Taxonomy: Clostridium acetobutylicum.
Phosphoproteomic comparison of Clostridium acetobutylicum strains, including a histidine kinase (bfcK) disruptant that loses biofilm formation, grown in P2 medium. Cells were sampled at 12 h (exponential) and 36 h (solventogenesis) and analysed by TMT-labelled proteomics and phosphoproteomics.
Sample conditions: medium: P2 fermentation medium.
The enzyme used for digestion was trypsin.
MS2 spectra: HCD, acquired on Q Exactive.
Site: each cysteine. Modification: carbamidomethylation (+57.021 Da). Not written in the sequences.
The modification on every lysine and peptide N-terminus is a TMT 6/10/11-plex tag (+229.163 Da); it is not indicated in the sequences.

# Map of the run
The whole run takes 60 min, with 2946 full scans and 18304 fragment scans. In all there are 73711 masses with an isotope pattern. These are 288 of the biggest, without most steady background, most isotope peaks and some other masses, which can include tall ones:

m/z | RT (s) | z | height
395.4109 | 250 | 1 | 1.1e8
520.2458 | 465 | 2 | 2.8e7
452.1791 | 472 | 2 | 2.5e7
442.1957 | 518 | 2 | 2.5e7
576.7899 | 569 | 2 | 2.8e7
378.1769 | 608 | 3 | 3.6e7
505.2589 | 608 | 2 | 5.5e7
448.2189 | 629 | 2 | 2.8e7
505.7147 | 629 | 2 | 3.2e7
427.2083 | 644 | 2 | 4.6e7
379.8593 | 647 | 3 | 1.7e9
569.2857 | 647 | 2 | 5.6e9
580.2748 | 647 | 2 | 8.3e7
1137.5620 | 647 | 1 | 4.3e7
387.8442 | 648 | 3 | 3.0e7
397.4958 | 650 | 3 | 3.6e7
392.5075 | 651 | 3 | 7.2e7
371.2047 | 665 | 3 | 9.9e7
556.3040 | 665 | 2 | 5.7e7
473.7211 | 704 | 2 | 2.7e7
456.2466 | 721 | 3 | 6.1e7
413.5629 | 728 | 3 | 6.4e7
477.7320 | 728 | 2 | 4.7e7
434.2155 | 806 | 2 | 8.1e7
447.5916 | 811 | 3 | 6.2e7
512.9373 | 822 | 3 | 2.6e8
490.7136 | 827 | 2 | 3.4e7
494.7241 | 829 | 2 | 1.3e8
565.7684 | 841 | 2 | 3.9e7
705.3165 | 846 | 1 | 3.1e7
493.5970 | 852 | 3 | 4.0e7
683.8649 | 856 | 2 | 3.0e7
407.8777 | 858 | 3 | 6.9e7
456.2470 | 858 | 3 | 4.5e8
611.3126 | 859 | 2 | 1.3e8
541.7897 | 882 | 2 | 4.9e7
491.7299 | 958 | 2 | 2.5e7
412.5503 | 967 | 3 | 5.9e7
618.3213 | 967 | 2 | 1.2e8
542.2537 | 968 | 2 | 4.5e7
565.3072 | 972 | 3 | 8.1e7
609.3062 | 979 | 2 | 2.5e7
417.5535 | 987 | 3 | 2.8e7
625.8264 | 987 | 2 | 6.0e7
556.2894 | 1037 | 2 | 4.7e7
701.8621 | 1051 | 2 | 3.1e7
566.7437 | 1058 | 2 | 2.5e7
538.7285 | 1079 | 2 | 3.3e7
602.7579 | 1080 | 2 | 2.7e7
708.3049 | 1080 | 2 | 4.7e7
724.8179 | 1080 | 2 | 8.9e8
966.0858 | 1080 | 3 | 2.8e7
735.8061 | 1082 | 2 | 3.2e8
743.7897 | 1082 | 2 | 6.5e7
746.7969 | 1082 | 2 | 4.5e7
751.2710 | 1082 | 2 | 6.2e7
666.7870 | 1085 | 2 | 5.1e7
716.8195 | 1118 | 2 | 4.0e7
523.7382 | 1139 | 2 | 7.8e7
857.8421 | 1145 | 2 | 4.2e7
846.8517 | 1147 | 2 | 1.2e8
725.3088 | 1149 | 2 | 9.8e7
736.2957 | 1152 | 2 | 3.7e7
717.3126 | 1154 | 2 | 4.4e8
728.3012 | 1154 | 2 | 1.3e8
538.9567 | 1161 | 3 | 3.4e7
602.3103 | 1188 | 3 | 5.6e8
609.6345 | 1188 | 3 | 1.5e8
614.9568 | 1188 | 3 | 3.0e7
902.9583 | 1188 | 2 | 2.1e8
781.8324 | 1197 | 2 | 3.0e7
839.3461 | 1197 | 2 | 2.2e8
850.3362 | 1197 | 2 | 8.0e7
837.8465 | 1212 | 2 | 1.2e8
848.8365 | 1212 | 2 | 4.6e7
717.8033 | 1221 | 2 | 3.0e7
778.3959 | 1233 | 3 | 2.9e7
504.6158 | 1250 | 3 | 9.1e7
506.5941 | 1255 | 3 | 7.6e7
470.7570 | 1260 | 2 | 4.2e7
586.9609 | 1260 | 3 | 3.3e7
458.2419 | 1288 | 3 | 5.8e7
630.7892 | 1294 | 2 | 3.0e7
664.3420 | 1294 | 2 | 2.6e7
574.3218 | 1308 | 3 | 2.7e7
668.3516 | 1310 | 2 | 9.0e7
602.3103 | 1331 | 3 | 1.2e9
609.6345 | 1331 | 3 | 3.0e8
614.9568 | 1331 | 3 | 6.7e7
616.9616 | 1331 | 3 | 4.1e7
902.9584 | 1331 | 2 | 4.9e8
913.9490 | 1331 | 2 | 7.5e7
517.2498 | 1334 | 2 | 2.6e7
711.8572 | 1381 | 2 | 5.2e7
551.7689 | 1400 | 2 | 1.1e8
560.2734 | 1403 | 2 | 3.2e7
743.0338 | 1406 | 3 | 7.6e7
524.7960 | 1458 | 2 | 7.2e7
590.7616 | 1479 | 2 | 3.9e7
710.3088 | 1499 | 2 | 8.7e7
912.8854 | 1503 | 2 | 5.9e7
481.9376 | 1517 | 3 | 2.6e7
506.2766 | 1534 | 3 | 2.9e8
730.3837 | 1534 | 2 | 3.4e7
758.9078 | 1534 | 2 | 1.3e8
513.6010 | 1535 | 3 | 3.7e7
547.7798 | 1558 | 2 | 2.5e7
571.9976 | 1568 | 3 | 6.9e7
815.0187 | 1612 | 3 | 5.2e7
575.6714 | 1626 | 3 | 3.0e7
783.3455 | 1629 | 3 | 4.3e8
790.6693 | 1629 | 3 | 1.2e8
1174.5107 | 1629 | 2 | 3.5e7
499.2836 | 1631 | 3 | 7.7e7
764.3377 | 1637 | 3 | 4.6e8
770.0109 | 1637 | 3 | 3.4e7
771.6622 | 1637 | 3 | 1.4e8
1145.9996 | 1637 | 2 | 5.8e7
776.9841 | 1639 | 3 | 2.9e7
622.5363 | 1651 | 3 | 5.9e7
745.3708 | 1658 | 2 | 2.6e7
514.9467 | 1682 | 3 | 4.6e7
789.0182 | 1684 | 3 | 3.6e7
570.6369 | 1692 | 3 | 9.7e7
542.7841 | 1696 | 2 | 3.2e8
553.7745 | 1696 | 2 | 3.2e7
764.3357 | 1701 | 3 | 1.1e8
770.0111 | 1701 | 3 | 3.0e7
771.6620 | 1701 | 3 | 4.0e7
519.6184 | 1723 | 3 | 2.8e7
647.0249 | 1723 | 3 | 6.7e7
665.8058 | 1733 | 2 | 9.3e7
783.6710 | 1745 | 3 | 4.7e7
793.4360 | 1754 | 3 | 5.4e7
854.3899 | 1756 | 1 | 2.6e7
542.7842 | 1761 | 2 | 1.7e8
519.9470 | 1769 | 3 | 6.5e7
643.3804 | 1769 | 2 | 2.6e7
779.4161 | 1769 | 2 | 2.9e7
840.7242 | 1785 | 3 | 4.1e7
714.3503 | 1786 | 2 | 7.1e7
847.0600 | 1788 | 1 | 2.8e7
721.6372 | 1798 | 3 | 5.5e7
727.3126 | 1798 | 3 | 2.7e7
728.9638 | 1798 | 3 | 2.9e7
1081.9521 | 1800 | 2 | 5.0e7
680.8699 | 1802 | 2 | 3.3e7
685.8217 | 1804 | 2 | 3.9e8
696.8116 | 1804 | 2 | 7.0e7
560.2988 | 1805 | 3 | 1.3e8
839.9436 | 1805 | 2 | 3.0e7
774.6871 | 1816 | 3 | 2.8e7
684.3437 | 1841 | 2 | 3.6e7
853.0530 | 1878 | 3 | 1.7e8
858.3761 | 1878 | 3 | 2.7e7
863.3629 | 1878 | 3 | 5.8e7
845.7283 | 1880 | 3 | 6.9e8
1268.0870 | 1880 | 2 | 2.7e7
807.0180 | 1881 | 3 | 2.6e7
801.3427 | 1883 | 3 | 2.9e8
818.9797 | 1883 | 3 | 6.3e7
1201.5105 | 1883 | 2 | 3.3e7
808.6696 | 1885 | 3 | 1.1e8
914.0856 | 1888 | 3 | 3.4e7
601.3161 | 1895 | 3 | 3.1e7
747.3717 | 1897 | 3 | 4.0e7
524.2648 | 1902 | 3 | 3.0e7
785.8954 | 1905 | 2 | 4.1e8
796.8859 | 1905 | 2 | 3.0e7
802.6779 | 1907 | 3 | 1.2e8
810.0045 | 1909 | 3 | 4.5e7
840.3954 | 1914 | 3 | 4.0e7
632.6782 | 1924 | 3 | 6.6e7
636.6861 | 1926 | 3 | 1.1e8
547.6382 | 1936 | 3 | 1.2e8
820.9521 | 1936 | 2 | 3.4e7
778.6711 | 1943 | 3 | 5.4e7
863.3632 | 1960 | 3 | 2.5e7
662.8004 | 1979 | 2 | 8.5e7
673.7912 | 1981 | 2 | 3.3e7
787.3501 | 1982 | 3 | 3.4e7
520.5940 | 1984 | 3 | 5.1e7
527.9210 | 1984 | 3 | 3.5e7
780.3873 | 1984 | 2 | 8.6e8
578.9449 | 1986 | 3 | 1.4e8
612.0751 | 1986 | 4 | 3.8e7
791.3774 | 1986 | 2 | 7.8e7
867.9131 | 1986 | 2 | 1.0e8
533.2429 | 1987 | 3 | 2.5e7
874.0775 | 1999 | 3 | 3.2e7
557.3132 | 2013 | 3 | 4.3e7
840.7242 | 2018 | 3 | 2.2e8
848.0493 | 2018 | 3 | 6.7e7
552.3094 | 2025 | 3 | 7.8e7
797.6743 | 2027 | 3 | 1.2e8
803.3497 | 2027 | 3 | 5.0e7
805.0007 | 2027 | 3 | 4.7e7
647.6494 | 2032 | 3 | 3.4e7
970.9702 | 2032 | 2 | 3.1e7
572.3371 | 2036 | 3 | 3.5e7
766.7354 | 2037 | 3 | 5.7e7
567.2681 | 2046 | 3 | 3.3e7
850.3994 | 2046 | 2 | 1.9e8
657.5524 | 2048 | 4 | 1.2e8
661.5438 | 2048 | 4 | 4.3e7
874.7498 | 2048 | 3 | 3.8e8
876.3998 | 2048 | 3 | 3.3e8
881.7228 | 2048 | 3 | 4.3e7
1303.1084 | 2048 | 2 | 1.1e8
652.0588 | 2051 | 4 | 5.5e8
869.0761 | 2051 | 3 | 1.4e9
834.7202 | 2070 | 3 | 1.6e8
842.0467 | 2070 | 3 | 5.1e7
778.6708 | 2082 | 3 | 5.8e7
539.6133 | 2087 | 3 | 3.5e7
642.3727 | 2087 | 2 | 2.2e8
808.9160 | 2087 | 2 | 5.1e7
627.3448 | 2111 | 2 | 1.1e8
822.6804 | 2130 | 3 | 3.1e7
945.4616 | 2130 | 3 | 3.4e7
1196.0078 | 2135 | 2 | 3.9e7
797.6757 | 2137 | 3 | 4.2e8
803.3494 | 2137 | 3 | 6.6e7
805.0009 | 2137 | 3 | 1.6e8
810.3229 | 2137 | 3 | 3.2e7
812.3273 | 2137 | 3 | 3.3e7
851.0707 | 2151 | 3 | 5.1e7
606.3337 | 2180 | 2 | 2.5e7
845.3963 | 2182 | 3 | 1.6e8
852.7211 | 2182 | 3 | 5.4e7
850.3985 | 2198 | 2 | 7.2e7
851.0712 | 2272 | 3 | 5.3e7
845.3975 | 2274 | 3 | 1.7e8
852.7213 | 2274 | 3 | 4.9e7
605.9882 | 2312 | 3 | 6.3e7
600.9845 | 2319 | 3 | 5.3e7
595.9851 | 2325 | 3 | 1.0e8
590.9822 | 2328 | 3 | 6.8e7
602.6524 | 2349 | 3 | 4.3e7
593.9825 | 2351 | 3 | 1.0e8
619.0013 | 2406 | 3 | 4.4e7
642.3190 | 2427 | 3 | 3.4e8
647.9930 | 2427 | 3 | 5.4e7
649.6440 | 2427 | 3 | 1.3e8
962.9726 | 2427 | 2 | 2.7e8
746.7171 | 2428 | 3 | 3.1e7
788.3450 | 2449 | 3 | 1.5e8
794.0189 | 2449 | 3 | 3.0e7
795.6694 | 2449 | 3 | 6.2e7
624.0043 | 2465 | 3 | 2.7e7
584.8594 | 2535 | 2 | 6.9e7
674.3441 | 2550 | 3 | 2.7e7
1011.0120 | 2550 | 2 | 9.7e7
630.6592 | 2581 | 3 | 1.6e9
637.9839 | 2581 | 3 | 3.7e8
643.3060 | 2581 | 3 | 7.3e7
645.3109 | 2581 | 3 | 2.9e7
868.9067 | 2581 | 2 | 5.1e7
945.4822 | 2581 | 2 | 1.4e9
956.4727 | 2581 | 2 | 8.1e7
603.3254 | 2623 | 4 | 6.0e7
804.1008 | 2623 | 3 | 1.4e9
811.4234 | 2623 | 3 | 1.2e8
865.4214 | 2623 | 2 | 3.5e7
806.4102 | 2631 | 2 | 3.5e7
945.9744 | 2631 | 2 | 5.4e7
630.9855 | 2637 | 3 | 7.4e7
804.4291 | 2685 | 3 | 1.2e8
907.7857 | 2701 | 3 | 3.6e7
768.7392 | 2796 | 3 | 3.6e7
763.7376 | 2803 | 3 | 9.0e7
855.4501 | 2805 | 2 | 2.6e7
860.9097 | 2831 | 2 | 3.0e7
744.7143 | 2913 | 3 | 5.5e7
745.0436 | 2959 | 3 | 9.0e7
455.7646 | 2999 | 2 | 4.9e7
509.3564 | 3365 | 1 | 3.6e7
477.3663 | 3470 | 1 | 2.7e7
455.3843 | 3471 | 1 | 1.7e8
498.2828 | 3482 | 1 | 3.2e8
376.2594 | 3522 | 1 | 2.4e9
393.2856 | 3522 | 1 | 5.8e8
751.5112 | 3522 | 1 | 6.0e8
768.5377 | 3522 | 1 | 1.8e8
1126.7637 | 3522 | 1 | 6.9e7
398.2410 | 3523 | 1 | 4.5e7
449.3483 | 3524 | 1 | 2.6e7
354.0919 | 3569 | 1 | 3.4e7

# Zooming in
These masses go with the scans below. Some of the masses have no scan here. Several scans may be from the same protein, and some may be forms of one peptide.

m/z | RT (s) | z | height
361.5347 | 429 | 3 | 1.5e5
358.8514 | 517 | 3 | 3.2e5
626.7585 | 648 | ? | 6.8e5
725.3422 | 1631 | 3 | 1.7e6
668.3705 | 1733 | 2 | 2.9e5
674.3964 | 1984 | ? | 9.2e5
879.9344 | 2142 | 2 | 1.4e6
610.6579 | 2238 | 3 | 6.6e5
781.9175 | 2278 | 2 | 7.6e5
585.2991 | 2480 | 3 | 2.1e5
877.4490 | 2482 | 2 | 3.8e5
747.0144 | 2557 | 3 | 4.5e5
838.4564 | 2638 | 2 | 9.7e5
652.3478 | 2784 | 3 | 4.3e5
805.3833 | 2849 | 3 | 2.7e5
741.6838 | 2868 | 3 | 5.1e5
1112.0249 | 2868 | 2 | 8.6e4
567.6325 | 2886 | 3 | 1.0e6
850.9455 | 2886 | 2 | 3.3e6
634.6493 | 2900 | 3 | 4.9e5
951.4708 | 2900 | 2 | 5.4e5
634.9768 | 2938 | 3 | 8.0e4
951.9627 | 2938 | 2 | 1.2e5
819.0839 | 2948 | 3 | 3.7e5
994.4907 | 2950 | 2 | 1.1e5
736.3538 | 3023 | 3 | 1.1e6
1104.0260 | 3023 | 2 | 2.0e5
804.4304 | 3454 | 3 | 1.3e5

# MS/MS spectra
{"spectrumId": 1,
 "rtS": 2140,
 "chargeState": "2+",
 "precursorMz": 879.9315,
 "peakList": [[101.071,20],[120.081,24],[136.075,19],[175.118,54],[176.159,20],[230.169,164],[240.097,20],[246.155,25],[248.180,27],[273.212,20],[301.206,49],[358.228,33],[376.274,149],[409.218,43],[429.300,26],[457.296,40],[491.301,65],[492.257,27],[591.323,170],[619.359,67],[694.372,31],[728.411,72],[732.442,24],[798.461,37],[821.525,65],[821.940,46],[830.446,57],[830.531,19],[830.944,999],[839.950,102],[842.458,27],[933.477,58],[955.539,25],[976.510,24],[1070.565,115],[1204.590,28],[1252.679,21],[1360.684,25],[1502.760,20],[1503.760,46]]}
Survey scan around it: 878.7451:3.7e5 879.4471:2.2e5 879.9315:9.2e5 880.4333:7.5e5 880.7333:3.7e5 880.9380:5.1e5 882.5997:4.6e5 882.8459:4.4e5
Candidate sequences:
1) AGVGVDNIDVT(+79.97)YAR [secure, 99%]
From: D-3-phosphoglycerate dehydrogenase (serA, Q97N23)
Ion assignments:
m/z 136.075: immonium Y
m/z 175.118: y1
m/z 230.169: intact tag
m/z 246.155: y2
m/z 273.212: a1
m/z 301.206: b1
m/z 358.228: b2
m/z 409.218: y3
m/z 429.300: a3
m/z 457.296: b3
m/z 492.257: y4-H3PO4
m/z 591.323: y5-H3PO4
m/z 728.411: b6
m/z 830.944: prec-H3PO4++
m/z 842.458: b7
m/z 933.477: y8-H3PO4
m/z 955.539: b8
m/z 1070.565: b9
m/z 1204.590: y11-H3PO4
m/z 1252.679: b11-H3PO4
m/z 1360.684: y13-H3PO4

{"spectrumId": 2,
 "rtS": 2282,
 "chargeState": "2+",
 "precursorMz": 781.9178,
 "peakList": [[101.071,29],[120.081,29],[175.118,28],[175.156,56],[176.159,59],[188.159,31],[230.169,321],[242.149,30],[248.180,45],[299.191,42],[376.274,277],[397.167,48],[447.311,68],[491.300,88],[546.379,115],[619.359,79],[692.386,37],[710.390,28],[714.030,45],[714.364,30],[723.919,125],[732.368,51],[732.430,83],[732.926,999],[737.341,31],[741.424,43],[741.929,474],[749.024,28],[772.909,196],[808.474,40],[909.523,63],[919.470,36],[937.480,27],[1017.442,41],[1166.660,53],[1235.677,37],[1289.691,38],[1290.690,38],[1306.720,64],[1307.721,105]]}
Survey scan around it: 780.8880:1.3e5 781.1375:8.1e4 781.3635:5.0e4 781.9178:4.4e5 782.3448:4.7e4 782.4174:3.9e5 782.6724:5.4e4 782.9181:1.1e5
Candidate sequences:
1) S(+79.97)GTVTFDVAK [secure, 99%]
From: Large ribosomal subunit protein uL1 (rplA, Q97EG6)
Ion assignments:
m/z 120.081: immonium F
m/z 230.169: intact tag
m/z 376.274: y1
m/z 397.167: b1
m/z 447.311: y2
m/z 546.379: y3
m/z 732.926: prec-H3PO4++
m/z 737.341: b5-H2O
m/z 772.909: prec-H2O++
m/z 808.474: y5
m/z 909.523: y6
m/z 919.470: b7-H3PO4
m/z 1017.442: b7
m/z 1166.660: y9

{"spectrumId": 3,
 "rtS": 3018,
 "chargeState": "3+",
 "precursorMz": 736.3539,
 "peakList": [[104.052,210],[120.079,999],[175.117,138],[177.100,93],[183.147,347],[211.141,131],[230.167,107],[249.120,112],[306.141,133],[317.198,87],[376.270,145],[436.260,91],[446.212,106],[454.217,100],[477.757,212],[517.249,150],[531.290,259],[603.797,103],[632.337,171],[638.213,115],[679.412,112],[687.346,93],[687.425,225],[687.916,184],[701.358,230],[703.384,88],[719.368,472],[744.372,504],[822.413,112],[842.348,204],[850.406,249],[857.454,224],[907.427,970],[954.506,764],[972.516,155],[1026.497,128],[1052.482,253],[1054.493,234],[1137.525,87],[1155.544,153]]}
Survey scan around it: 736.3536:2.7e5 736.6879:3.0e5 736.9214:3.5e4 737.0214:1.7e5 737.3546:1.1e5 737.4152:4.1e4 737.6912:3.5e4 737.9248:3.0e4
Candidate sequences:
1) SVDTSMGFTPLGGLAMGT(+79.97)R [secure, 99%]
From: Acetate kinase (ackA, P71104)
Ion assignments:
m/z 104.052: immonium M
m/z 120.079: immonium F
m/z 175.117: y1
m/z 183.147: internal PL-CO
m/z 211.141: internal PL
m/z 230.167: intact tag
m/z 249.120: internal FT
m/z 306.141: internal GFT
m/z 317.198: b1
m/z 446.212: y4-H3PO4
m/z 477.757: y10-H3PO4++
m/z 517.249: y5-H3PO4
m/z 531.290: b3
m/z 632.337: b4
m/z 687.346: y7-H3PO4
m/z 701.358: b5-H2O
m/z 719.368: b5
m/z 744.372: y8-H3PO4
m/z 822.413: a6
m/z 842.348: y8
m/z 850.406: b6
m/z 857.454: y9-H3PO4
m/z 907.427: b7
m/z 954.506: y10-H3PO4
m/z 1026.497: a8
m/z 1052.482: y10
m/z 1054.493: b8
m/z 1137.525: b9-H2O
m/z 1155.544: b9

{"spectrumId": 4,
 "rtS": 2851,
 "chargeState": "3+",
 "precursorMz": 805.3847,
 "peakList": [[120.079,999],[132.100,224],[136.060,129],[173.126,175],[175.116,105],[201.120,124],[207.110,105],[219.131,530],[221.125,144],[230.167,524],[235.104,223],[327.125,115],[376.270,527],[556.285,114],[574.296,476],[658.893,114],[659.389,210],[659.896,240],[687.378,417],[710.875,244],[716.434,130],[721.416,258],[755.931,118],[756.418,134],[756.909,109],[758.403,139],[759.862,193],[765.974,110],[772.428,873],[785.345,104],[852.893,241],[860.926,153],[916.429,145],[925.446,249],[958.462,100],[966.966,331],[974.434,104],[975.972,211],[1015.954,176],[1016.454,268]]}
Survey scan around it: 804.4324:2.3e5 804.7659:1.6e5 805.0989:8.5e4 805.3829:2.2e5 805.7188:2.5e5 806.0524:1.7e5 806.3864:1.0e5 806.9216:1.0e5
Candidate sequences:
1) GEGTICS(+79.97)FKGENETFSL [secure, 99%]
From: NimC/NimA family protein (CA_C2569, Q97G05)
Ion assignments:
m/z 120.079: immonium F
m/z 132.100: y1
m/z 201.120: y2-H2O
m/z 207.110: internal FS-CO
m/z 219.131: y2
m/z 230.167: intact tag
m/z 235.104: internal FS
m/z 556.285: b4-H2O
m/z 574.296: b4
m/z 687.378: b5
m/z 710.875: b9-H3PO4++
m/z 759.862: b9++
m/z 852.893: b11++
m/z 860.926: b12-H3PO4++
m/z 916.429: b7-H3PO4
m/z 925.446: b13-H3PO4++
m/z 974.434: b13++
m/z 975.972: b14-H3PO4++
m/z 1015.954: b14-H2O++
m/z 1016.454: b14-NH3++

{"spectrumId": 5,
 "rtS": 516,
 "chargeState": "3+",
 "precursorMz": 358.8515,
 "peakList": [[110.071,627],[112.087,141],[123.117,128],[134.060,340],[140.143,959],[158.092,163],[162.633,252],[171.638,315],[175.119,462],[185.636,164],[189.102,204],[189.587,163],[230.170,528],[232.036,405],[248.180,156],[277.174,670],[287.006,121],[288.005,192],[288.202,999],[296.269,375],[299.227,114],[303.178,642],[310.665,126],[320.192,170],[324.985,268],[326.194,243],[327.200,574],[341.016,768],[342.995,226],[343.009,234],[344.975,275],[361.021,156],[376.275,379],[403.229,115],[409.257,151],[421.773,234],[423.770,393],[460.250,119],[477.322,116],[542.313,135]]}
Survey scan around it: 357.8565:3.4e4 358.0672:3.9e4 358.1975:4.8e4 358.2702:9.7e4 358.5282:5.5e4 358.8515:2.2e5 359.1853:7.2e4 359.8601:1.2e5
Candidate sequences: unknown

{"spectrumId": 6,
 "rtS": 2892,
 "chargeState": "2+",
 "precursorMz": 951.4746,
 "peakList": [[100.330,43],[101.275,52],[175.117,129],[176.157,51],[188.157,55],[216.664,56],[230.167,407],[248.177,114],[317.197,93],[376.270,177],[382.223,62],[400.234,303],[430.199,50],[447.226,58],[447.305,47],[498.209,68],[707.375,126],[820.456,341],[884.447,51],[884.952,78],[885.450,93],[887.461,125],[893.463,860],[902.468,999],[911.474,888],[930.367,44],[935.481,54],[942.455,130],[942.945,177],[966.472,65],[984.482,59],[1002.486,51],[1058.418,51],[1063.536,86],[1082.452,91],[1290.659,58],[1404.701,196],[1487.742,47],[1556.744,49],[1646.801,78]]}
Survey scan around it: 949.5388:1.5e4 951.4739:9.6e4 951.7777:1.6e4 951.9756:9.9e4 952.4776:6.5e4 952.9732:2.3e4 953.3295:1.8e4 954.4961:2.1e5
Candidate sequences:
1) ST(+79.97)NNLQDIFLNSAR [secure, 98%]
From: RNA-binding protein Hfq (hfq, P58243)
Ion assignments:
m/z 175.117: y1
m/z 230.167: intact tag
m/z 317.197: b1
m/z 400.234: b2-H3PO4
m/z 430.199: y4-NH3
m/z 447.226: y4
m/z 498.209: b2
m/z 707.375: y6
m/z 820.456: y7
m/z 902.468: prec-H3PO4++
m/z 935.481: y8
m/z 942.455: prec-H2O++
m/z 942.945: prec-NH3++
m/z 984.482: b7-H3PO4
m/z 1063.536: y9
m/z 1082.452: b7
m/z 1290.659: y11
m/z 1404.701: y12
m/z 1487.742: y13-H3PO4

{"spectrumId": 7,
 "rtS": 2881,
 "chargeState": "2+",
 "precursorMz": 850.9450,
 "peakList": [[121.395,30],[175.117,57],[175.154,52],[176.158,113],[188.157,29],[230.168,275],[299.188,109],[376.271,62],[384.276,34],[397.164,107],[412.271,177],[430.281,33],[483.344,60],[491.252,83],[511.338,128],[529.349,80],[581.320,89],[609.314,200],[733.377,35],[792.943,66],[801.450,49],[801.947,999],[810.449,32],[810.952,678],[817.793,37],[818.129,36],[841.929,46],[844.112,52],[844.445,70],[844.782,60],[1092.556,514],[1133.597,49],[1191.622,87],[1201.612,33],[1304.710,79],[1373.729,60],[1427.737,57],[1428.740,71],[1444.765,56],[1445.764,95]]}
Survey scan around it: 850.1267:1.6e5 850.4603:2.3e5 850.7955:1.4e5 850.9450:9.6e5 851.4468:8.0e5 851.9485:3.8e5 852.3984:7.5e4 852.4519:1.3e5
Candidate sequences:
1) S(+79.97)LVPYVIEQTSR [secure, 99%]
From: ATP-dependent Clp protease proteolytic subunit (clpP, P58276)
Ion assignments:
m/z 175.117: y1
m/z 230.168: intact tag
m/z 397.164: b1
m/z 412.271: b2-H3PO4
m/z 491.252: y4
m/z 511.338: b3-H3PO4
m/z 581.320: a3
m/z 609.314: b3
m/z 733.377: y6
m/z 801.947: prec-H3PO4++
m/z 841.929: prec-H2O++
m/z 1092.556: y9
m/z 1191.622: y10
m/z 1304.710: y11

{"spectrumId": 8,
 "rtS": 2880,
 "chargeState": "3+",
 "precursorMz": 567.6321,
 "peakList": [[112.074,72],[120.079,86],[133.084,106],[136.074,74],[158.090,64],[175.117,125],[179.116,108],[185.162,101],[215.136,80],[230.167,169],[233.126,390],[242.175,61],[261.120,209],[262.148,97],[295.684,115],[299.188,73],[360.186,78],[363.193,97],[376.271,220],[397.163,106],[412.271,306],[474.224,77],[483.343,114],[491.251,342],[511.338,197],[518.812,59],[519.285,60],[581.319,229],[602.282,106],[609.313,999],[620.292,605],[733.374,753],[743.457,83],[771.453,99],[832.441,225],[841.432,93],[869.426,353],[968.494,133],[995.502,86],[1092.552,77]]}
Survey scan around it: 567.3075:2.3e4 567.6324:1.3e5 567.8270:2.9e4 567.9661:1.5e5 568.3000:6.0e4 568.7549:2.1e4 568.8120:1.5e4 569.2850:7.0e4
The same neutral mass as scan 7, in a different charge state and at about the same time. Shared peaks include scan 7's b1, b3, y1, y4, y6 and y9.
Candidate sequences:
1) S(+79.97)LVPYVIEQTSR [secure, 99%]
From: ATP-dependent Clp protease proteolytic subunit (clpP, P58276)
Ion assignments:
m/z 136.074: immonium Y
m/z 158.090: y1-NH3
m/z 175.117: y1
m/z 230.167: intact tag
m/z 233.126: internal PY-CO
m/z 261.120: internal PY
m/z 262.148: y2
m/z 360.186: internal VPY
m/z 363.193: y3
m/z 397.163: b1
m/z 412.271: b2-H3PO4
m/z 474.224: y4-NH3
m/z 491.251: y4
m/z 511.338: b3-H3PO4
m/z 581.319: a3
m/z 602.282: y5-H2O
m/z 609.313: b3
m/z 620.292: y5
m/z 733.374: y6
m/z 771.453: b5-H3PO4
m/z 832.441: y7
m/z 841.432: a5
m/z 869.426: b5
m/z 968.494: b6
m/z 995.502: y8
m/z 1092.552: y9

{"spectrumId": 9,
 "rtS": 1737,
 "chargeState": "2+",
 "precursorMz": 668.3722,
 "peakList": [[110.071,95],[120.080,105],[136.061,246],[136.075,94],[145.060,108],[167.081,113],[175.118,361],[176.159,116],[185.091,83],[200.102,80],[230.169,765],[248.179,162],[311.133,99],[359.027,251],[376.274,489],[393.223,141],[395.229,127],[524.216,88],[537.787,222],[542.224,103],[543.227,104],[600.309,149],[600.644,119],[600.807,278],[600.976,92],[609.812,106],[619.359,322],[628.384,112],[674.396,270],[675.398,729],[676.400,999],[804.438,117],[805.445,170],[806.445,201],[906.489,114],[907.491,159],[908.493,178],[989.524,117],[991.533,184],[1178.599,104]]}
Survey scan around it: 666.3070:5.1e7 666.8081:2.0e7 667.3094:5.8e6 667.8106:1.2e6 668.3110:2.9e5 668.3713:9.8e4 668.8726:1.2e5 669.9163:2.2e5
Candidate sequences: no peptide assigned

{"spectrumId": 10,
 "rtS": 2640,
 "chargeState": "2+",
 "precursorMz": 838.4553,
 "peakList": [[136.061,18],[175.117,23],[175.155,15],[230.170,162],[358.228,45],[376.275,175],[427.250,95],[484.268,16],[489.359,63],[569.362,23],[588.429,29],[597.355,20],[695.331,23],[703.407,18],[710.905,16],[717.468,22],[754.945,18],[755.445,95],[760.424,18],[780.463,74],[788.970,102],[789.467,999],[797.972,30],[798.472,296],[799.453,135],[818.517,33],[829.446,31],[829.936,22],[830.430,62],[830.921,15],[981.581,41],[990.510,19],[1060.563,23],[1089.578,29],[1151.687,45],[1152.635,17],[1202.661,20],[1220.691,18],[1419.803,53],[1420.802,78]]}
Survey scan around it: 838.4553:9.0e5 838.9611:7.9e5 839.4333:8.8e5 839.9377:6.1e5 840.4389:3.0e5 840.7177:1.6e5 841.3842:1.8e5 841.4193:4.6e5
Candidate sequences:
1) GAS(+79.97)GIYTEVIK [secure, 99%]
From: Uncharacterized conserved protein (CA_C3167, Q97EE6)
Ion assignments:
m/z 230.170: intact tag
m/z 358.228: b2
m/z 376.275: y1
m/z 427.250: b3-H3PO4
m/z 484.268: b4-H3PO4
m/z 489.359: y2
m/z 588.429: y3
m/z 597.355: b5-H3PO4
m/z 695.331: b5
m/z 717.468: y4
m/z 760.424: b6-H3PO4
m/z 789.467: prec-H3PO4++
m/z 818.517: y5
m/z 829.446: prec-H2O++
m/z 829.936: prec-NH3++
m/z 981.581: y6
m/z 990.510: b8-H3PO4
m/z 1089.578: b9-H3PO4
m/z 1151.687: y8
m/z 1202.661: b10-H3PO4

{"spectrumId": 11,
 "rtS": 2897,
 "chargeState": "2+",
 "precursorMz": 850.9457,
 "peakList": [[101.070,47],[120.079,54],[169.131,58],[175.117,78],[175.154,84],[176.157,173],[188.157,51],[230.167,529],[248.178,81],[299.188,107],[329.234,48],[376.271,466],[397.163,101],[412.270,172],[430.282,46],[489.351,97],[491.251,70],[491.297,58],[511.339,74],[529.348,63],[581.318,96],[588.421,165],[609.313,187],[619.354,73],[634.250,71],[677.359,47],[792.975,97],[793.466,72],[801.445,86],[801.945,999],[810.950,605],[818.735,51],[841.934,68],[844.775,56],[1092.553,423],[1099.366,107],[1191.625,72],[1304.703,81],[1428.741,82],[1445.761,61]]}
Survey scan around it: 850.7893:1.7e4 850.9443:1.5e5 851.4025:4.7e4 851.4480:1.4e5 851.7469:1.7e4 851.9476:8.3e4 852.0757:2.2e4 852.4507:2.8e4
The same precursor as scan 7 and at about the same time. Shared peaks include that scan's b1, b3, y1, y4, y9, y10 and y11.
Candidate sequences:
1) S(+79.97)LVPYVIEQTSR [favoured, 80%]
2) another sequence or form [outside chance, 20%]
From: ATP-dependent Clp protease proteolytic subunit (clpP, P58276), if the peptide is right
Ion assignments:
m/z 101.070: immonium Q
m/z 175.117: y1
m/z 230.167: intact tag
m/z 397.163: b1
m/z 412.270: b2-H3PO4
m/z 491.251: y4
m/z 511.339: b3-H3PO4
m/z 581.318: a3
m/z 609.313: b3
m/z 801.945: prec-H3PO4++
m/z 841.934: prec-H2O++
m/z 1092.553: y9
m/z 1191.625: y10
m/z 1304.703: y11

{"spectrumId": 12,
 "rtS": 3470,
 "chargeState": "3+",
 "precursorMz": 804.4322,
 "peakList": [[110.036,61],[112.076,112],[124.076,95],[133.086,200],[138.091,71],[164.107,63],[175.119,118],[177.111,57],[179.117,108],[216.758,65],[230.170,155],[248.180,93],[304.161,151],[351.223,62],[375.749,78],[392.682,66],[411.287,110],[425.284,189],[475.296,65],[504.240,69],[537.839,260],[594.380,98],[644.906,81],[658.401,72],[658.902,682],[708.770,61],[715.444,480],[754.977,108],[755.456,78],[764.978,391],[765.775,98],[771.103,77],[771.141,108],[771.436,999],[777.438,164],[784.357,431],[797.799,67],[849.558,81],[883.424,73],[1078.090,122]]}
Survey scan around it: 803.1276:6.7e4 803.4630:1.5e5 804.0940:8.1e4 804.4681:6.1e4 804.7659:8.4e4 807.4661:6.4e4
Candidate sequences: unidentified

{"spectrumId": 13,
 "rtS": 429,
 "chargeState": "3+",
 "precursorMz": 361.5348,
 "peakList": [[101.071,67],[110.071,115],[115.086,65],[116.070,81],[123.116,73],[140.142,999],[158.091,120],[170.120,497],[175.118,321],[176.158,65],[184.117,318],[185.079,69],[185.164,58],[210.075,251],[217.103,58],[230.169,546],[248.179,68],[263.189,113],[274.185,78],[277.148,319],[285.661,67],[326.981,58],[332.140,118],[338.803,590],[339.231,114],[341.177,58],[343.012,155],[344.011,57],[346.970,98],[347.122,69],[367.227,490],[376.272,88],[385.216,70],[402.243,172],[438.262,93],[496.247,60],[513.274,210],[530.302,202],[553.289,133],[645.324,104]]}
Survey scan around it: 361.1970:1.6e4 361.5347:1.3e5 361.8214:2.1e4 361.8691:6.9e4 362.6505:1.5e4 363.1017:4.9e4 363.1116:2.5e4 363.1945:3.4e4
Candidate sequences:
1) HADQQVR [probable, 95%]
From: Large ribosomal subunit protein uL1 (rplA, Q97EG6)
Ion assignments:
m/z 101.071: immonium Q
m/z 110.071: immonium H
m/z 158.091: y1-NH3
m/z 175.118: y1
m/z 184.117: b1++
m/z 230.169: intact tag
m/z 274.185: y2
m/z 277.148: b3++
m/z 339.231: a1
m/z 341.177: b4++
m/z 367.227: b1
m/z 385.216: y3-NH3
m/z 402.243: y3
m/z 438.262: b2
m/z 513.274: y4-NH3
m/z 530.302: y4
m/z 553.289: b3
m/z 645.324: y5

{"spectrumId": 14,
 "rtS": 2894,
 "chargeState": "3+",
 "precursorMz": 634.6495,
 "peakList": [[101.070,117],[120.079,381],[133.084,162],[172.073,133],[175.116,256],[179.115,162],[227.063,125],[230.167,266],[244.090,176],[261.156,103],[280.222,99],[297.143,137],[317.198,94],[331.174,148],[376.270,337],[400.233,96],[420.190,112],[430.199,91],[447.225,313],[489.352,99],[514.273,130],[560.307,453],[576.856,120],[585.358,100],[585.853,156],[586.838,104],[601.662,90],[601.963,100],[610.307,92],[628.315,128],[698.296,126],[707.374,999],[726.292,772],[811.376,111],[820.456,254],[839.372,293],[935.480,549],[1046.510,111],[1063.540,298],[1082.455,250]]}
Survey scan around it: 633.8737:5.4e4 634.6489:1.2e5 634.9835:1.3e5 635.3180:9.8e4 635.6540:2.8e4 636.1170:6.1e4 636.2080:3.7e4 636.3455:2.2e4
The same neutral mass as scan 6, at another charge and at about the same time. Recurring here: that scan's b1, b7, y1, y4, y6, y7, y8 and y9.
Candidate sequences:
1) ST(+79.97)NNLQDIFLNSAR [secure, 98%]
From: RNA-binding protein Hfq (hfq, P58243)
Ion assignments:
m/z 101.070: immonium Q
m/z 120.079: immonium F
m/z 175.116: y1
m/z 230.167: intact tag
m/z 244.090: internal QD
m/z 261.156: internal IF
m/z 317.198: b1
m/z 400.233: b2-H3PO4
m/z 430.199: y4-NH3
m/z 447.225: y4
m/z 514.273: b3-H3PO4
m/z 560.307: y5
m/z 628.315: b4-H3PO4
m/z 698.296: a4
m/z 707.374: y6
m/z 726.292: b4
m/z 811.376: a5
m/z 820.456: y7
m/z 839.372: b5
m/z 935.480: y8
m/z 1046.510: y9-NH3
m/z 1063.540: y9
m/z 1082.455: b7

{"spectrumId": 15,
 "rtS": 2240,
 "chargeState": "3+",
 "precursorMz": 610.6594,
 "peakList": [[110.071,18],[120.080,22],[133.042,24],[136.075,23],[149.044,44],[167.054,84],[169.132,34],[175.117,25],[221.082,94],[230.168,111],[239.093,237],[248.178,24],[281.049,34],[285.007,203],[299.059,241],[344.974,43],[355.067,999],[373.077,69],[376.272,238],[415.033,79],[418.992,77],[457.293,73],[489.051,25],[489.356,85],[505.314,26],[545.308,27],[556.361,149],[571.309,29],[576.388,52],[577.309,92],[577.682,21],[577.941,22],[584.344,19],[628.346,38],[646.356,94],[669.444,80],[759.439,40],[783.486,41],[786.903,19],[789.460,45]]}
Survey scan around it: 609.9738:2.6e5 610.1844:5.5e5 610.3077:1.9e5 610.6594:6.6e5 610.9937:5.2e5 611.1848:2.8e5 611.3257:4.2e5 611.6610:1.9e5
Candidate sequences:
1) NLVINCGSS(+79.97)SIK [uncertain, 50%]
2) NLVINCGS(+79.97)SSIK [uncertain, 45%]
From: Acetate kinase (ackA, P71104)
Ion assignments, taking the likeliest candidate:
m/z 133.042: immonium C(cam)
m/z 230.168: intact tag
m/z 376.272: y1
m/z 457.293: b2
m/z 489.356: y2
m/z 556.361: b3
m/z 576.388: y3
m/z 669.444: b4
m/z 783.486: b5
m/z 789.460: y6-H3PO4

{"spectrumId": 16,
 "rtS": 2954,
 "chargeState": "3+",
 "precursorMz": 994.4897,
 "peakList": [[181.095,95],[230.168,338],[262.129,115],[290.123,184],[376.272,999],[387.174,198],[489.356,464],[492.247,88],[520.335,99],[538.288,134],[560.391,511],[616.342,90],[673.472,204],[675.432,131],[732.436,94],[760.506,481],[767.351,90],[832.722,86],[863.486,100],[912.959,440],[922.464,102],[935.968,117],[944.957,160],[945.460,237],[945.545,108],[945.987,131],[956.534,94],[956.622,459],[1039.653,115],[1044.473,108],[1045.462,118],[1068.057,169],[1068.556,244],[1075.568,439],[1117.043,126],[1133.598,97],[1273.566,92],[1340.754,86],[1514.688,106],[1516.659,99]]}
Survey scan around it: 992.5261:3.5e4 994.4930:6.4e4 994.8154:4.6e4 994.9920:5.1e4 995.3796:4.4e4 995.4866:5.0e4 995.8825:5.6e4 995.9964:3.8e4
Candidate sequences:
1) NLDENNDVENQPT(+79.97)IPDGMWIK isolated at M+1 [uncertain, 50%]
2) N(+0.98)LDENNDVENQPT(+79.97)IPDGMWIK [outside chance, 10%]
3) NLDENN(+0.98)DVENQPT(+79.97)IPDGMWIK [outside chance, 5%]
4) NLDEN(+0.98)NDVENQPT(+79.97)IPDGMWIK [outside chance, 5%]
5) another sequence or form [outside chance, 30%]
From: Acetyl-coenzyme A carboxylase carboxyl transferase subunit beta (accD, Q97DB1), if the peptide is right
Ion assignments, taking the likeliest candidate:
m/z 230.168: intact tag
m/z 376.272: y1
m/z 489.356: y2
m/z 538.288: y7++
m/z 675.432: y3
m/z 863.486: y5
m/z 1044.473: b7
m/z 1075.568: y7
m/z 1514.688: b11

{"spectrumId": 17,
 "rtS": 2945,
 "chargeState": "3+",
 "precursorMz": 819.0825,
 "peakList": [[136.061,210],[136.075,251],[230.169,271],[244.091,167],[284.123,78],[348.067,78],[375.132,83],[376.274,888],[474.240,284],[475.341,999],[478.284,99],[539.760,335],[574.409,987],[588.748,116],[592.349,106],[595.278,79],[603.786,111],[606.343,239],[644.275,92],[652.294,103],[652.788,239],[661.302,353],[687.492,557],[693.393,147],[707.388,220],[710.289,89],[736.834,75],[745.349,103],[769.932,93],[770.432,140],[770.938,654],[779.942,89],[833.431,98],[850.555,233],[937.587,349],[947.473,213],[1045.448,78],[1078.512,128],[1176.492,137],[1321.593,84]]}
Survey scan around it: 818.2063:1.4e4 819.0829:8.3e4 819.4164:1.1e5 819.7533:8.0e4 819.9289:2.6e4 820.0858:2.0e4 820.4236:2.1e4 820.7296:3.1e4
Candidate sequences:
1) FTQTGS(+79.97)NMQDVSYIVVK [probable, 95%]
From: Nitroreductase family protein fused to ferredoxin domain (CA_C3359, Q97DW1)
Ion assignments:
m/z 136.075: immonium Y
m/z 230.169: intact tag
m/z 244.091: internal QD
m/z 375.132: internal MQD
m/z 376.274: y1
m/z 475.341: y2
m/z 478.284: b2
m/z 574.409: y3
m/z 606.343: b3
m/z 687.492: y4
m/z 707.388: b4
m/z 833.431: b6-H3PO4
m/z 850.555: y5
m/z 937.587: y6
m/z 947.473: b7-H3PO4
m/z 1045.448: b7
m/z 1078.512: b8-H3PO4
m/z 1176.492: b8
m/z 1321.593: b10-H3PO4

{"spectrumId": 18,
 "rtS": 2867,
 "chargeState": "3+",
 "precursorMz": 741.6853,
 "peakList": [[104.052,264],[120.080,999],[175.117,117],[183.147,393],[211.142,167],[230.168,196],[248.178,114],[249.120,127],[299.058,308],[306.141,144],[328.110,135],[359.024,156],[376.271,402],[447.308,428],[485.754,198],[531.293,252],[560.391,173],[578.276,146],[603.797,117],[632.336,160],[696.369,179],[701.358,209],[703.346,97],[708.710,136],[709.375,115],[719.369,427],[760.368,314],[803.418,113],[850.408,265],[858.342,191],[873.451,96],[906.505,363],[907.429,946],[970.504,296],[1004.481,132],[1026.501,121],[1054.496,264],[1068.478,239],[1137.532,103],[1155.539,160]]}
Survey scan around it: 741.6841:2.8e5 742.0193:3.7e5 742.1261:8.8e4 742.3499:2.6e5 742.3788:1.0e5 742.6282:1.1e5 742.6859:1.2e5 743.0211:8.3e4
Against scan 3, this peptide measures about 15.99 Da heavier. The peaks in common include scan 3's b3, b4, b5, b6, b7, b8, b9 and y1. Shifted by that mass: that scan's y8 to 858.342, y10 to 1068.478.
Candidate sequences:
1) SVDTSMGFTPLGGLAM(+15.99)GT(+79.97)R [secure, 99%]
From: Acetate kinase (ackA, P71104)
Ion assignments:
m/z 104.052: immonium M
m/z 120.080: immonium F
m/z 175.117: y1
m/z 183.147: internal PL-CO
m/z 211.142: internal PL
m/z 230.168: intact tag
m/z 249.120: internal FT
m/z 306.141: internal GFT
m/z 485.754: y10-H3PO4++
m/z 531.293: b3
m/z 632.336: b4
m/z 701.358: b5-H2O
m/z 703.346: y7-H3PO4
m/z 719.369: b5
m/z 760.368: y8-H3PO4
m/z 850.408: b6
m/z 858.342: y8
m/z 873.451: y9-H3PO4
m/z 907.429: b7
m/z 970.504: y10-H3PO4
m/z 1004.481: y10-CH4SO
m/z 1026.501: a8
m/z 1054.496: b8
m/z 1068.478: y10
m/z 1137.532: b9-H2O
m/z 1155.539: b9

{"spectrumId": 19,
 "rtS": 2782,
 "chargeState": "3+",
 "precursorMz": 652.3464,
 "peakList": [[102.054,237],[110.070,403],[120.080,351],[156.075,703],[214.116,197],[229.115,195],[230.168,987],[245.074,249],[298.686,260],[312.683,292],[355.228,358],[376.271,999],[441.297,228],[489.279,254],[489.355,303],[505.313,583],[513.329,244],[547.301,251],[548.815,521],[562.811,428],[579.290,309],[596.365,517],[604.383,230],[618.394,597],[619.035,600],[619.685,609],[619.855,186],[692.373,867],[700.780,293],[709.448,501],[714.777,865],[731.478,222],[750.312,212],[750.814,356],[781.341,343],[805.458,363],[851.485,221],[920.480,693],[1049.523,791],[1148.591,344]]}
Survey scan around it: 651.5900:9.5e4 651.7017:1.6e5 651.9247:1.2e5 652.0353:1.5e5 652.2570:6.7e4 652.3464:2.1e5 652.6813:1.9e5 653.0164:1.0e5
Candidate sequences:
1) EYGLIDEVIT(+79.97)KH [secure, 99%]
From: ATP-dependent Clp protease proteolytic subunit (clpP, P58276)
Ion assignments:
m/z 102.054: immonium E
m/z 110.070: immonium H
m/z 156.075: y1
m/z 229.115: internal ID
m/z 230.168: intact tag
m/z 245.074: internal DE
m/z 298.686: y3-H3PO4++
m/z 355.228: y4-H3PO4++
m/z 513.329: y2
m/z 579.290: b3
m/z 596.365: y3-H3PO4
m/z 619.685: prec-H3PO4+++
m/z 692.373: b4
m/z 709.448: y4-H3PO4
m/z 805.458: b5
m/z 851.485: b11-H3PO4++
m/z 920.480: b6
m/z 1049.523: b7
m/z 1148.591: b8

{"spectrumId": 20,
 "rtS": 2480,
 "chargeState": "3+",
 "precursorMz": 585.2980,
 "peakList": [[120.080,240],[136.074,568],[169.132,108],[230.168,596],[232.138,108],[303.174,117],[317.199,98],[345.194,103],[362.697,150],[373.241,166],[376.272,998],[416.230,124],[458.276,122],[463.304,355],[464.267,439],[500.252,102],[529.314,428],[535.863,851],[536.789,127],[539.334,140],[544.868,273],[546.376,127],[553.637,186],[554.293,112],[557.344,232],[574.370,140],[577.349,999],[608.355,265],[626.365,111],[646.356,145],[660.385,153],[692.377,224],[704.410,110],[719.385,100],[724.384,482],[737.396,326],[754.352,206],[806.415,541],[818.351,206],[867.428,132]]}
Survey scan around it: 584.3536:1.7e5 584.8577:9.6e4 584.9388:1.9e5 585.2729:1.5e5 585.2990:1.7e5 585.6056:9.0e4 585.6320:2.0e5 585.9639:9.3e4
Candidate sequences:
1) DAIYNIES(+79.97)YK [secure, 99%]
From: Membrane protease subunit, stomatin/prohibitin homolog (CA_C1052, Q97K67)
Ion assignments:
m/z 136.074: immonium Y
m/z 230.168: intact tag
m/z 317.199: a1
m/z 345.194: b1
m/z 376.272: y1
m/z 416.230: b2
m/z 529.314: b3
m/z 539.334: y2
m/z 608.355: y3-H3PO4
m/z 692.377: b4
m/z 737.396: y4-H3PO4
m/z 806.415: b5
m/z 818.351: y4-NH3

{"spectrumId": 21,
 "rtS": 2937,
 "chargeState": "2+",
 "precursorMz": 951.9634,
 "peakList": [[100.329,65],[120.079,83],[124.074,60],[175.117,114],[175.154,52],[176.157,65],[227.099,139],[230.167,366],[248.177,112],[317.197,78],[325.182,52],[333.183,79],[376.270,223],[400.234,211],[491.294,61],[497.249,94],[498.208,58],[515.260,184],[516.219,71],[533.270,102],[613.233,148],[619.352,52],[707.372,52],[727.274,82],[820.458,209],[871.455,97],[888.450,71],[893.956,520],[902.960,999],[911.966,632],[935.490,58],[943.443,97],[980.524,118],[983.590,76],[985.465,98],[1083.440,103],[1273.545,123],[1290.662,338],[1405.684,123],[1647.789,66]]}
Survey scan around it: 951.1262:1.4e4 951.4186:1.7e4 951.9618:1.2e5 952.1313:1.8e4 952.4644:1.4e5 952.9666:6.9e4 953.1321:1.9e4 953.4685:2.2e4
Compared with scan 6, this peptide measures about 0.98 Da heavier. Recurring here: scan 6's b1, b2, y1, y6, y7, y8 and y11. Shifted by that mass: scan 6's b7 to 1083.440, y12 to 1405.684.
Candidate sequences:
1) ST(+79.97)N(+0.98)NLQDIFLNSAR [probable, 85%]
2) another sequence or form [outside chance, 15%]
From: RNA-binding protein Hfq (hfq, P58243)
Ion assignments:
m/z 120.079: immonium F
m/z 175.117: y1
m/z 230.167: intact tag
m/z 317.197: b1
m/z 333.183: y3
m/z 400.234: b2-H3PO4
m/z 498.208: b2
m/z 515.260: b3-H3PO4
m/z 613.233: b3
m/z 707.372: y6
m/z 727.274: b4
m/z 820.458: y7
m/z 902.960: prec-H3PO4++
m/z 935.490: y8
m/z 943.443: prec-NH3++
m/z 985.465: b7-H3PO4
m/z 1083.440: b7
m/z 1290.662: y11
m/z 1405.684: y12

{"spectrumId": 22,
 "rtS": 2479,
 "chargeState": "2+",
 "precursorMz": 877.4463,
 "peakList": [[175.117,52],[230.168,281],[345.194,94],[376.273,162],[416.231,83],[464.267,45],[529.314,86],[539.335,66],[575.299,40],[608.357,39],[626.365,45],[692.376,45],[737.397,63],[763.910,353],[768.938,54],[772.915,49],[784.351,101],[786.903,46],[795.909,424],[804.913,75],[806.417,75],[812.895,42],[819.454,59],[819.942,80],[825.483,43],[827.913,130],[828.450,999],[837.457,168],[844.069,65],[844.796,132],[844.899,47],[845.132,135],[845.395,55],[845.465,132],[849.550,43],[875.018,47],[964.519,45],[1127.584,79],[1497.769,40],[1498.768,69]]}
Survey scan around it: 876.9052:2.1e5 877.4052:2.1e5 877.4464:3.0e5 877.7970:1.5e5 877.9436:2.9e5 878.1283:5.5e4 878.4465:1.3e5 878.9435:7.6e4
Same neutral mass as scan 20, in a different charge state and at about the same time. Recurring here: scan 20's b1, b2, b3, b4, b5, y1 and y2.
Candidate sequences:
1) DAIYNIES(+79.97)YK [secure, 99%]
From: Membrane protease subunit, stomatin/prohibitin homolog (CA_C1052, Q97K67)
Ion assignments:
m/z 230.168: intact tag
m/z 345.194: b1
m/z 376.273: y1
m/z 416.231: b2
m/z 529.314: b3
m/z 539.335: y2
m/z 608.357: y3-H3PO4
m/z 692.376: b4
m/z 737.397: y4-H3PO4
m/z 806.417: b5
m/z 828.450: prec-H3PO4++
m/z 964.519: y6-H3PO4
m/z 1127.584: y7-H3PO4

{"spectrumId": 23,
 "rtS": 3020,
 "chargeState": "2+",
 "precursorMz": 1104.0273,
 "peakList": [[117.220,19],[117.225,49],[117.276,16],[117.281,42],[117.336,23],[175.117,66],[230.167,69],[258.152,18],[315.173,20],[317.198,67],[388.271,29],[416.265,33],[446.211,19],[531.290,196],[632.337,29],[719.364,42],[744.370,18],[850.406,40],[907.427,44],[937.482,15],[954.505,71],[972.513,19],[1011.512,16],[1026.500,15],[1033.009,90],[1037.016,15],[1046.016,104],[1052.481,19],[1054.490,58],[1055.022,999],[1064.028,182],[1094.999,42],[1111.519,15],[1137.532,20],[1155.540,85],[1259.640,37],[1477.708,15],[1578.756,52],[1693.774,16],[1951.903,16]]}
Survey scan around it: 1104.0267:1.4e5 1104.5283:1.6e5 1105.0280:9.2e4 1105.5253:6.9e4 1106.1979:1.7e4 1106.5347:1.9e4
Same neutral mass as scan 3, in a different charge state and at about the same time. Shared peaks include that scan's b4, b5, b6, b7, b8, b9, y1 and y10.
Candidate sequences:
1) SVDTSMGFTPLGGLAMGT(+79.97)R [secure, 99%]
From: Acetate kinase (ackA, P71104)
Ion assignments:
m/z 175.117: y1
m/z 230.167: intact tag
m/z 258.152: y2-H3PO4
m/z 315.173: y3-H3PO4
m/z 317.198: b1
m/z 388.271: a2
m/z 416.265: b2
m/z 446.211: y4-H3PO4
m/z 531.290: b3
m/z 632.337: b4
m/z 719.364: b5
m/z 744.370: y8-H3PO4
m/z 850.406: b6
m/z 907.427: b7
m/z 954.505: y10-H3PO4
m/z 1026.500: a8
m/z 1052.481: y10
m/z 1054.490: b8
m/z 1055.022: prec-H3PO4++
m/z 1094.999: prec-H2O++
m/z 1137.532: b9-H2O
m/z 1155.540: b9
m/z 1259.640: y13-H3PO4
m/z 1477.708: y15-H3PO4
m/z 1578.756: y16-H3PO4
m/z 1693.774: y17-H3PO4

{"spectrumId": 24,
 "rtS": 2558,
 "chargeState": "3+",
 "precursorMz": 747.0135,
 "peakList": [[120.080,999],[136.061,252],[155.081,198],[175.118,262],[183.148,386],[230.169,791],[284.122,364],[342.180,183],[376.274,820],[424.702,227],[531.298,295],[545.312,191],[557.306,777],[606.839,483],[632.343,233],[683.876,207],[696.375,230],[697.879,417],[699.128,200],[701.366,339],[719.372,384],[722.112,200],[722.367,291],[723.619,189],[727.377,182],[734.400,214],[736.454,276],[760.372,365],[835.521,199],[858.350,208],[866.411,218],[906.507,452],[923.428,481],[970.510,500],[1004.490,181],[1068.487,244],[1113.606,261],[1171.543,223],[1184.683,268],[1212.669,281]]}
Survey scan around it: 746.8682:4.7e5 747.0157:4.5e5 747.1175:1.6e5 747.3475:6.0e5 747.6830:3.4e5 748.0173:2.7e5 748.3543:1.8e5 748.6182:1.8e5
Compared with scan 18, this peptide measures about 15.98 Da heavier. The peaks in common include that scan's b3, b4, b5, y1, y8 and y10. Shifted by that mass: that scan's b6 to 866.411, b7 to 923.428, b9 to 1171.543.
Candidate sequences:
1) SVDTSM(+15.99)GFTPLGGLAM(+15.99)GT(+79.97)R [probable, 90%]
From: Acetate kinase (ackA, P71104)
Ion assignments:
m/z 120.080: immonium F
m/z 175.118: y1
m/z 230.169: intact tag
m/z 531.298: b3
m/z 632.343: b4
m/z 701.366: b5-H2O
m/z 719.372: b5
m/z 760.372: y8-H3PO4
m/z 858.350: y8
m/z 866.411: b6
m/z 923.428: b7
m/z 970.510: y10-H3PO4
m/z 1004.490: y10-CH4SO
m/z 1068.487: y10
m/z 1171.543: b9

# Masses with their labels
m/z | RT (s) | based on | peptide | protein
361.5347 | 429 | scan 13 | HADQQVR | rplA
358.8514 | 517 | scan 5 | unknown | -
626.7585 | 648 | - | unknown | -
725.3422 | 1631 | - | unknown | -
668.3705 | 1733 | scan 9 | unknown | -
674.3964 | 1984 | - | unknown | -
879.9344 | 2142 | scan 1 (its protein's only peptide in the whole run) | AGVGVDNIDVT(+79.97)YAR | serA (rests on one peptide)
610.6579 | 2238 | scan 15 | NLVINCGSS(+79.97)SIK (site uncertain) | ackA
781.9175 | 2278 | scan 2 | S(+79.97)GTVTFDVAK | rplA
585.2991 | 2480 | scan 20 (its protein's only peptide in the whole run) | DAIYNIES(+79.97)YK | Membrane protease subunit, stomatin/prohibitin homolog (Q97K67) (rests on one peptide)
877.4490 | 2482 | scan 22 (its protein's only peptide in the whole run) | DAIYNIES(+79.97)YK | Membrane protease subunit, stomatin/prohibitin homolog (Q97K67) (rests on one peptide)
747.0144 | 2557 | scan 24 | SVDTSM(+15.99)GFTPLGGLAM(+15.99)GT(+79.97)R | ackA
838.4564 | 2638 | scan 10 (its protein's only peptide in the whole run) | GAS(+79.97)GIYTEVIK | Uncharacterized conserved protein (Q97EE6) (rests on one peptide)
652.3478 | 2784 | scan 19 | EYGLIDEVIT(+79.97)KH | clpP
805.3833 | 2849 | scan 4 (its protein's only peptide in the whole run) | GEGTICS(+79.97)FKGENETFSL | NimC/NimA family protein (Q97G05) (rests on one peptide)
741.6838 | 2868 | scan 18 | SVDTSMGFTPLGGLAM(+15.99)GT(+79.97)R | ackA
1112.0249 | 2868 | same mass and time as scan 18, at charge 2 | SVDTSMGFTPLGGLAM(+15.99)GT(+79.97)R | ackA
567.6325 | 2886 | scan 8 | S(+79.97)LVPYVIEQTSR | clpP
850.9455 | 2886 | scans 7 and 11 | S(+79.97)LVPYVIEQTSR | clpP
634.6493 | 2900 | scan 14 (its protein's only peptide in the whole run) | ST(+79.97)NNLQDIFLNSAR | hfq (rests on one peptide)
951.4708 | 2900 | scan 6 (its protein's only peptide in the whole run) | ST(+79.97)NNLQDIFLNSAR | hfq (rests on one peptide)
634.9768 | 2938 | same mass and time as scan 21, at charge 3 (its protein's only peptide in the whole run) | ST(+79.97)N(+0.98)NLQDIFLNSAR | hfq (rests on one peptide)
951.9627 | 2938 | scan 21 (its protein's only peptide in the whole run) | ST(+79.97)N(+0.98)NLQDIFLNSAR | hfq (rests on one peptide)
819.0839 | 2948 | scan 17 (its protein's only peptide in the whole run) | FTQTGS(+79.97)NMQDVSYIVVK | Nitroreductase family protein fused to ferredoxin domain (Q97DW1) (rests on one peptide)
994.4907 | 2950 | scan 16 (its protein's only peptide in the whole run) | NLDENNDVENQPT(+79.97)IPDGMWIK isolated at M+1 (only a guess) | accD, if the peptide is right (rests on one peptide)
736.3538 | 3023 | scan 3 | SVDTSMGFTPLGGLAMGT(+79.97)R | ackA
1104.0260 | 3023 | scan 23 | SVDTSMGFTPLGGLAMGT(+79.97)R | ackA
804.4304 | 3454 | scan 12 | unknown | -

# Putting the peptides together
- Scans 2 and 13: 2 peptides of Large ribosomal subunit protein uL1 (rplA, Q97EG6). These scans cover residues 51-57 and 140-149 of its 229 residues.
- Scans 3, 15, 18, 23 and 24: 2 peptides of Acetate kinase (ackA, P71104). These scans cover residues 3-14 and 222-240 of its 401 residues.
- Scans 7, 8 and 19: 2 peptides of ATP-dependent Clp protease proteolytic subunit (clpP, P58276). These scans cover residues 2-13 and 182-193 of its 193 residues. Scan 11 may belong here too.